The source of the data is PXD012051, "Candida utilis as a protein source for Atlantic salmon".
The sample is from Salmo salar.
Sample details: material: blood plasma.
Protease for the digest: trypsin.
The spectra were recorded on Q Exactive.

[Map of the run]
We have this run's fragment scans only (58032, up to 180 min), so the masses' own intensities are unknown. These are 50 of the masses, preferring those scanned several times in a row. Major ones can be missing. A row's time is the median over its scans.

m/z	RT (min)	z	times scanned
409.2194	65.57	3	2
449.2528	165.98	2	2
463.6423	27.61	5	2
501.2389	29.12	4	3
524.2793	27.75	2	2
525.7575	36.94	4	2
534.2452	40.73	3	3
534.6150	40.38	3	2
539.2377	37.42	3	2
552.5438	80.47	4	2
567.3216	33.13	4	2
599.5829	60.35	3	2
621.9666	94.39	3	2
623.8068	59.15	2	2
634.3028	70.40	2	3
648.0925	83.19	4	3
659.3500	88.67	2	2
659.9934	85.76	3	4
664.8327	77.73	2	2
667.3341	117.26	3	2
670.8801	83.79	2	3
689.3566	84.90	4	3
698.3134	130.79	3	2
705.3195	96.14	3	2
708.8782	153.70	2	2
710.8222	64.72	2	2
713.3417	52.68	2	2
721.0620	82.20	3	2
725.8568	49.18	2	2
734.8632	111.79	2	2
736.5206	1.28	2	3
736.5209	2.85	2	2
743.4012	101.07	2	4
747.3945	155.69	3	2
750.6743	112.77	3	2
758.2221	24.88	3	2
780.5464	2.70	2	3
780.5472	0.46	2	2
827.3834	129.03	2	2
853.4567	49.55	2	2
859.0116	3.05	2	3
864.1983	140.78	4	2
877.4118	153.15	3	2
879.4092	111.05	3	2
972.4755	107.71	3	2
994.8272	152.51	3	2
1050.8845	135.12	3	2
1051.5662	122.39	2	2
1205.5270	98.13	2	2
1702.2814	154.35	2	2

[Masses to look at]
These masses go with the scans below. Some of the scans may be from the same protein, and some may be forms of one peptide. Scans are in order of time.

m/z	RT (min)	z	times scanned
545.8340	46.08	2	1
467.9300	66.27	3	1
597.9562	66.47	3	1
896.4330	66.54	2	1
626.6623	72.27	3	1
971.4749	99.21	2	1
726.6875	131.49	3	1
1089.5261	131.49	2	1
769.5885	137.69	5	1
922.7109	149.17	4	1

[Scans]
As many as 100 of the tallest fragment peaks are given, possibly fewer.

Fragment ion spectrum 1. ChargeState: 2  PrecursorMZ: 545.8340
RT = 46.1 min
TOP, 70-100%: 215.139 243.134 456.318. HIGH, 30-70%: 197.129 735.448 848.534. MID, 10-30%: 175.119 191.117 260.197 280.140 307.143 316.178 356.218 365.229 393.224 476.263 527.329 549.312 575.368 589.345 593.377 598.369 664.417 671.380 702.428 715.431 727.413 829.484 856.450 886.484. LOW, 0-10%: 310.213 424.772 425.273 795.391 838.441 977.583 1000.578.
Proposed peptides:
1) LELAAHPVIK [0.99]
Source protein: Sulfhydryl oxidase (LOC106584316, A0A1S3PBL0)
Fragment matches:
260.197,y2 +IK
456.318,y4 +PV
593.377,y5 +H
664.417,y6 +A
735.448,y7 +A
848.534,y8 +L
424.772,y8 2+
977.583,y9 +E
243.134,b2 +LE
356.218,b3 +L
215.139,a2
197.129,int(PV)
280.140,int(AAH)
310.213,int(PVI)
393.224,int(LAAH)
425.273,y8 2+ isotope

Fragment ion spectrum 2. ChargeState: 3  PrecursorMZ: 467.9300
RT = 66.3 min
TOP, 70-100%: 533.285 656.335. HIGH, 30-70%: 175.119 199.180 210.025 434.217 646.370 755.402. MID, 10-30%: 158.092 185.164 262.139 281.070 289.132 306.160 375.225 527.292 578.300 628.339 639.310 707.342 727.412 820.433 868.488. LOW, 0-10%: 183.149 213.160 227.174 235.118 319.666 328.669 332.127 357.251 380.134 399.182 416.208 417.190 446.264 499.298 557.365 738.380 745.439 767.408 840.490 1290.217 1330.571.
Proposed peptides:
1) QRLEEVLVQMR picked at isotope +1 [0.99]
Source protein: Anti-mullerian hormone (E3UBG7)
Fragment matches:
175.119,y1 +R
306.160,y2 +M
434.217,y3 +Q
533.285,y4 +V
646.370,y5 +L
745.439,y6 +V
527.292,b4
656.335,b5 +E
328.669,b5 2+
755.402,b6 +V
868.488,b7 +L
158.092,y1-NH3
289.132,y2-NH3
416.208,y3-H2O
417.190,y3-NH3
628.339,y10-NH3 2+
639.310,b5-NH3
319.666,b5-H2O 2+
738.380,b6-NH3
499.298,a4
727.412,a6
840.490,a7
185.164,int(VL-CO)
213.160,int(VL)

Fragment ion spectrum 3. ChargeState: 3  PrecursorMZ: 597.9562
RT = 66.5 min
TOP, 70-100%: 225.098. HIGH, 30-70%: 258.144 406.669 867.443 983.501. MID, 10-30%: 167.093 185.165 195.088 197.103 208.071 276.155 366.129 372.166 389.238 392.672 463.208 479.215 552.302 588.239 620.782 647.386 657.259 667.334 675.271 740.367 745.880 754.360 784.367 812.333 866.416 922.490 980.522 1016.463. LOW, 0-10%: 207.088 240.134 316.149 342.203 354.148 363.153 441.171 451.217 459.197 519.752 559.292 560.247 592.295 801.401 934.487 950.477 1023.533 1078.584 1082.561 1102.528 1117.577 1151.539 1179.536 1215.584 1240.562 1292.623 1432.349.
Proposed peptides:
1) SHFSSEHLLSDYLEK [0.99]
Source protein: Sulfhydryl oxidase (LOC106584316, A0A1S3PBL0)
Fragment matches:
276.155,y2 +EK
389.238,y3 +L
552.302,y4 +Y
667.334,y5 +D
754.360,y6 +S
867.443,y7 +L
980.522,y8 +L
1117.577,y9 +H
559.292,y9 2+
225.098,b2 +SH
372.166,b3 +F
459.197,b4 +S
675.271,b6 +SE
812.333,b7 +H
406.669,b7 2+
463.208,b8 2+ +L
519.752,b9 2+ +L
1240.562,b11 +SD
620.782,b11 2+
258.144,y2-H2O
207.088,b2-H2O
657.259,b6-H2O
197.103,a2
316.149,int(LSD)
366.129,int(SDY)
441.171,int(SSEH)
479.215,int(LSDY)

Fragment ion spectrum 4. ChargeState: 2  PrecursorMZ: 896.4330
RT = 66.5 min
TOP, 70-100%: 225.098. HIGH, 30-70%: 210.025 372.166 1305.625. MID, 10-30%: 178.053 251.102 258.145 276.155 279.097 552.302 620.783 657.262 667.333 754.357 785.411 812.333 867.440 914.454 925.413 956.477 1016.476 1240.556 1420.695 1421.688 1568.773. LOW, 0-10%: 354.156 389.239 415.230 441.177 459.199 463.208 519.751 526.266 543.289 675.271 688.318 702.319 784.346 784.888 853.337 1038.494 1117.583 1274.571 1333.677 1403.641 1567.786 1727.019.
The same neutral mass as scan 3, in a different charge state and at about the same time. Recurring here: scan 3's b11 2+, y2, y3, y4, y5, y6, y7 and y9.
Proposed peptides:
1) SHFSSEHLLSDYLEK [0.99]
Source protein: Sulfhydryl oxidase (LOC106584316, A0A1S3PBL0)
Fragment matches:
276.155,y2 +EK
389.239,y3 +L
552.302,y4 +Y
667.333,y5 +D
754.357,y6 +S
867.440,y7 +L
1117.583,y9 +HL
1333.677,y11 +SE
1420.695,y12 +S
1567.786,y13 +F
225.098,b2 +SH
372.166,b3 +F
459.199,b4 +S
675.271,b6 +SE
812.333,b7 +H
925.413,b8 +L
463.208,b8 2+
1038.494,b9 +L
519.751,b9 2+
1240.556,b11 +SD
620.783,b11 2+
1403.641,b12 +Y
702.319,b12 2+
258.145,y2-H2O
354.156,b3-H2O
657.262,b6-H2O
251.102,int(DY-CO)
279.097,int(DY)
1421.688,y12 isotope

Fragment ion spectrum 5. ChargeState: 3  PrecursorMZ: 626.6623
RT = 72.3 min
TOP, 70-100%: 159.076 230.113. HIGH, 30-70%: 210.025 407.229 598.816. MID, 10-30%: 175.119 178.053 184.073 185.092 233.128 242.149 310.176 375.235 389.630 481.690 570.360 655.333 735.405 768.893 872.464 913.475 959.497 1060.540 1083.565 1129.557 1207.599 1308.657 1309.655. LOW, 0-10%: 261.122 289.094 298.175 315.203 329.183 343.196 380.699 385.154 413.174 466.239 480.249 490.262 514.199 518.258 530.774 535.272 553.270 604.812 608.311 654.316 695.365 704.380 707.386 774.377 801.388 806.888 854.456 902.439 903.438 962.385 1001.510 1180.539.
Proposed peptides:
1) TGALGAVTFTSHSLQPYK [0.99]
Source protein: Anti-mullerian hormone (E3UBG7)
Fragment matches:
310.176,y2 +YK
407.229,y3 +P
735.405,y6 +SLQ
872.464,y7 +H
959.497,y8 +S
480.249,y8 2+
1060.540,y9 +T
530.774,y9 2+
1207.599,y10 +F
1308.657,y11 +T
159.076,b2 +TG
230.113,b3 +A
343.196,b4 +L
518.258,y4-NH3
854.456,y7-H2O
695.365,y12-H2O 2+
315.203,a4
233.128,int(PY-CO)
242.149,int(LQ)
261.122,int(PY)
329.183,int(SLQ)
466.239,int(HSLQ)
1309.655,y11 isotope

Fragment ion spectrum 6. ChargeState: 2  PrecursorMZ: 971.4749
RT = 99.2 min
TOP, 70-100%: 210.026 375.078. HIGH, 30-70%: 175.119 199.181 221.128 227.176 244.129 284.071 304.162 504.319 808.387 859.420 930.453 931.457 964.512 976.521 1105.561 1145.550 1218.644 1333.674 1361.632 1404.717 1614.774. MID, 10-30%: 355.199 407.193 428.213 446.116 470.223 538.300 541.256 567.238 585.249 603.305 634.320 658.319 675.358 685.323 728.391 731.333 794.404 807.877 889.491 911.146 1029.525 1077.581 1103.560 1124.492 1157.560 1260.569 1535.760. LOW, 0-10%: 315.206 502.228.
Proposed peptides:
1) SGVYMADLESTLHYSLR [0.99]
Source protein: Sulfhydryl oxidase (LOC106584316, A0A1S3PBL0)
Fragment matches:
175.119,y1 +R
538.300,y4 +YSL
675.358,y5 +H
889.491,y7 +TL
976.521,y8 +S
1105.561,y9 +E
1218.644,y10 +L
1333.674,y11 +D
1404.717,y12 +A
1535.760,y13 +M
244.129,b3 +SGV
407.193,b4 +Y

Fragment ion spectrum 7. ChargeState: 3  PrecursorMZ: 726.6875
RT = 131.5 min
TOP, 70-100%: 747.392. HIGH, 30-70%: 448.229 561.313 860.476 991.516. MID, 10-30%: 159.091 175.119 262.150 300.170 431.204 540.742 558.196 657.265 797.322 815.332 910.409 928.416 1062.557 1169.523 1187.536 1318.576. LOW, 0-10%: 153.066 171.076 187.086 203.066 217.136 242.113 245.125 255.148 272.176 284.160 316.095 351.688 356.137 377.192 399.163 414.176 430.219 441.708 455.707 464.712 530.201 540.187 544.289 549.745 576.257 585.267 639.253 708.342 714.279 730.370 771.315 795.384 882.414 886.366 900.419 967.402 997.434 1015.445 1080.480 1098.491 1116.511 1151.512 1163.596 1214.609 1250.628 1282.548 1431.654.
Proposed peptides:
1) DSMSHVGTLSTAMLWLWSR [0.99]
Source protein: Sulfhydryl oxidase (LOC106584316, A0A1S3PBL0)
Fragment matches:
175.119,y1 +R
262.150,y2 +S
448.229,y3 +W
561.313,y4 +L
747.392,y5 +W
860.476,y6 +L
991.516,y7 +M
1062.557,y8 +A
1163.596,y9 +T
1250.628,y10 +S
203.066,b2 +DS
558.196,b5 +MSH
657.265,b6 +V
714.279,b7 +G
815.332,b8 +T
928.416,b9 +L
464.712,b9 2+
1015.445,b10 +S
1187.536,b12 +TA
1318.576,b13 +M
1431.654,b14 +L
245.125,y2-NH3
430.219,y3-H2O
431.204,y3-NH3
544.289,y4-NH3
730.370,y5-NH3
316.095,b3-H2O
540.187,b5-H2O
639.253,b6-H2O
797.322,b8-H2O
399.163,b8-H2O 2+
910.409,b9-H2O
455.707,b9-H2O 2+
997.434,b10-H2O
1098.491,b11-H2O
549.745,b11-H2O 2+
1169.523,b12-H2O
585.267,b12-H2O 2+
530.201,a5
900.419,a9
272.176,int(LW-CO)
300.170,int(LW)
356.137,int(MSH)
159.091,imm. W

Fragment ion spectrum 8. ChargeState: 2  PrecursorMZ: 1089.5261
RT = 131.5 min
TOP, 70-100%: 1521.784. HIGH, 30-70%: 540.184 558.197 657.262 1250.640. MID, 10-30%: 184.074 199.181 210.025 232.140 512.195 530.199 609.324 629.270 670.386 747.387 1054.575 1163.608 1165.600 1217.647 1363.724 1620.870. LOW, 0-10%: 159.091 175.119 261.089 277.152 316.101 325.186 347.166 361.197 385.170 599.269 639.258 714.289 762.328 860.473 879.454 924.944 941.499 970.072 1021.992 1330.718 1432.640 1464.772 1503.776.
Same neutral mass as scan 7, at another charge and at about the same time. The peaks in common include that scan's b5, b6, b7, y1, y5, y6, y9 and y10.
Proposed peptides:
1) DSMSHVGTLSTAMLWLWSR [0.99]
Source protein: Sulfhydryl oxidase (LOC106584316, A0A1S3PBL0)
Fragment matches:
175.119,y1 +R
747.387,y5
860.473,y6 +L
1163.608,y9 +TAM
1250.640,y10 +S
1363.724,y11 +L
1464.772,y12 +T
1521.784,y13 +G
1620.870,y14 +V
879.454,y15 2+ +H
558.197,b5
657.262,b6 +V
714.289,b7 +G
1503.776,y13-H2O
316.101,b3-H2O
540.184,b5-H2O
639.258,b6-H2O
629.270,a6
159.091,imm. W

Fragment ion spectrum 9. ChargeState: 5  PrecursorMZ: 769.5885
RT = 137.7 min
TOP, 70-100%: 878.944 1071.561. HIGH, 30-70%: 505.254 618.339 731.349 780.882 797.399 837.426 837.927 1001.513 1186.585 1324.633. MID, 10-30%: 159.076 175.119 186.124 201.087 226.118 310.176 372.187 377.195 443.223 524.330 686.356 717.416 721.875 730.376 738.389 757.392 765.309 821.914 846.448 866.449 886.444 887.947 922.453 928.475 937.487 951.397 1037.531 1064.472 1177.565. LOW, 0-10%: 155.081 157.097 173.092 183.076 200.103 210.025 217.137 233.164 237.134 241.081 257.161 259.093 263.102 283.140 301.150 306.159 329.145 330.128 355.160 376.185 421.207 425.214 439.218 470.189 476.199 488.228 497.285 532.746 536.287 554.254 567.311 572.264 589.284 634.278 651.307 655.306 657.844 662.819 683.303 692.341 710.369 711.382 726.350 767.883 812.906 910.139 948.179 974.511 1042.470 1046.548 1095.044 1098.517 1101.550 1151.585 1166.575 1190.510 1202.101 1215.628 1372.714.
Proposed peptides:
1) RYPC[Carbamidomethyl]GMWILFHVLTVQAEEAAGKDPQEVLQAMR [0.99]
Source protein: Sulfhydryl oxidase (LOC106584316, A0A1S3PBL0)
Fragment matches:
175.119,y1 +R
306.159,y2 +M
377.195,y3 +A
505.254,y4 +Q
618.339,y5 +L
846.448,y7 +EV
974.511,y8 +Q
1071.561,y9 +P
536.287,y9 2+
1186.585,y10 +D
657.844,y11 2+ +K
686.356,y12 2+ +G
721.875,y13 2+ +A
757.392,y14 2+ +A
821.914,y15 2+ +E
886.444,y16 2+ +E
634.278,b5
765.309,b6 +M
951.397,b7 +W
476.199,b7 2+
1064.472,b8 +I
532.746,b8 2+
1177.565,b9 +L
589.284,b9 2+
1324.633,b10 +F
662.819,b10 2+
731.349,b11 2+ +H
780.882,b12 2+ +V
837.426,b13 2+ +L
887.947,b14 2+ +T
937.487,b15 2+ +V
1001.513,b16 2+ +Q
1101.550,b18 2+ +AE
488.228,y4-NH3
812.906,y15-H2O 2+
878.944,b14-H2O 2+
928.475,b15-H2O 2+
173.092,int(AE-CO)
183.076,int(AE-H2O)
186.124,int(GK)
200.103,int(QA)
201.087,int(AE)
226.118,int(PQ)
237.134,int(HV)
241.081,int(EE-H2O)
257.161,int(AGK)
259.093,int(EE)
301.150,int(GKD)
329.145,int(QAE)
330.128,int(AEE)
355.160,int(PQE)
372.187,int(AGKD)
470.189,int(DPQE)
497.285,int(LFHV)
567.311,int(PQEVL)
837.927,b13 2+ isotope

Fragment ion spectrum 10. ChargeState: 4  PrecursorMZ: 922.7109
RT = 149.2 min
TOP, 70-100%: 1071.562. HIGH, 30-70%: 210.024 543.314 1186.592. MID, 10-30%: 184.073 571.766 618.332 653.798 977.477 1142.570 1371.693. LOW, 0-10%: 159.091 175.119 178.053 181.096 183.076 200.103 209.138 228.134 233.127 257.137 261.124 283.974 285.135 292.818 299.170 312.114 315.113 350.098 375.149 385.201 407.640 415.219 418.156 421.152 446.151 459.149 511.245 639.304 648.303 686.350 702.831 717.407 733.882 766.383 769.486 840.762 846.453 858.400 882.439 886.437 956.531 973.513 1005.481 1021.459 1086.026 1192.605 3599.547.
Compared with scan 9, the neutral mass is about 156.09 Da lighter. Recurring here: that scan's y1, y5, y7, y9, y10, y12 2+ and y16 2+. Moved by the same mass, divided by the ion's charge: that scan's b9 to 1021.459 (b8 here), b12 2+ to 702.831 (b11 2+ here).
Proposed peptides:
1) YPC[Carbamidomethyl]GMWILFHVLTVQAEEAAGKDPQEVLQAMR [0.90]
Source protein: Sulfhydryl oxidase (LOC106584316, A0A1S3PBL0)
Fragment matches:
175.119,y1 +R
618.332,y5
717.407,y6 +V
846.453,y7 +E
1071.562,y9 +PQ
1186.592,y10 +D
1371.693,y12 +GK
686.350,y12 2+
886.437,y16 2+
1086.026,y20 2+
1142.570,y21 2+ +L
840.762,y23 3+ +HV
261.124,b2 +YP
421.152,b3 +C[Carbamidomethyl]
1021.459,b8
702.831,b11 2+ +FHV
415.219,y7-NH3 2+
977.477,y18-NH3 2+
233.127,a2
200.103,int(QA)
228.134,int(VQ)
257.137,int(FH-CO)
285.135,int(FH)
299.170,int(VQA)
315.113,int(PC[Carbamidomethyl]G)
375.149,int(GMW)
446.151,int(PC[Carbamidomethyl]GM)
159.091,imm. W

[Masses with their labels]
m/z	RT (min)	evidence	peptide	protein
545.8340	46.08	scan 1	LELAAHPVIK	Sulfhydryl oxidase (A0A1S3PBL0)
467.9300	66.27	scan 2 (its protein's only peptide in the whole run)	QRLEEVLVQMR picked at isotope +1	Anti-mullerian hormone (E3UBG7) (rests on one peptide)
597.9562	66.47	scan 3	SHFSSEHLLSDYLEK	Sulfhydryl oxidase (A0A1S3PBL0)
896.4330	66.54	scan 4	SHFSSEHLLSDYLEK	Sulfhydryl oxidase (A0A1S3PBL0)
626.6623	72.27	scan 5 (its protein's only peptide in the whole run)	TGALGAVTFTSHSLQPYK	Anti-mullerian hormone (E3UBG7) (rests on one peptide)
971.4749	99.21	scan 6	SGVYMADLESTLHYSLR	Sulfhydryl oxidase (A0A1S3PBL0)
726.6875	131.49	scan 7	DSMSHVGTLSTAMLWLWSR	Sulfhydryl oxidase (A0A1S3PBL0)
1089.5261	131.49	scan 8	DSMSHVGTLSTAMLWLWSR	Sulfhydryl oxidase (A0A1S3PBL0)
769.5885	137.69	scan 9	RYPC[Carbamidomethyl]GMWILFHVLTVQAEEAAGKDPQEVLQAMR	Sulfhydryl oxidase (A0A1S3PBL0)
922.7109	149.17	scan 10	YPC[Carbamidomethyl]GMWILFHVLTVQAEEAAGKDPQEVLQAMR	Sulfhydryl oxidase (A0A1S3PBL0)

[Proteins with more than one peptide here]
- Scans 1, 3, 4, 6, 7, 8, 9 and 10: 6 peptides of Sulfhydryl oxidase (LOC106584316, A0A1S3PBL0). These scans cover residues 307-333, 414-446, 468-486 and 539-553 of its 812 residues.
- Scans 2 and 5: 2 peptides of Anti-mullerian hormone (E3UBG7). These scans cover residues 195-212 and 391-401 of its 571 residues.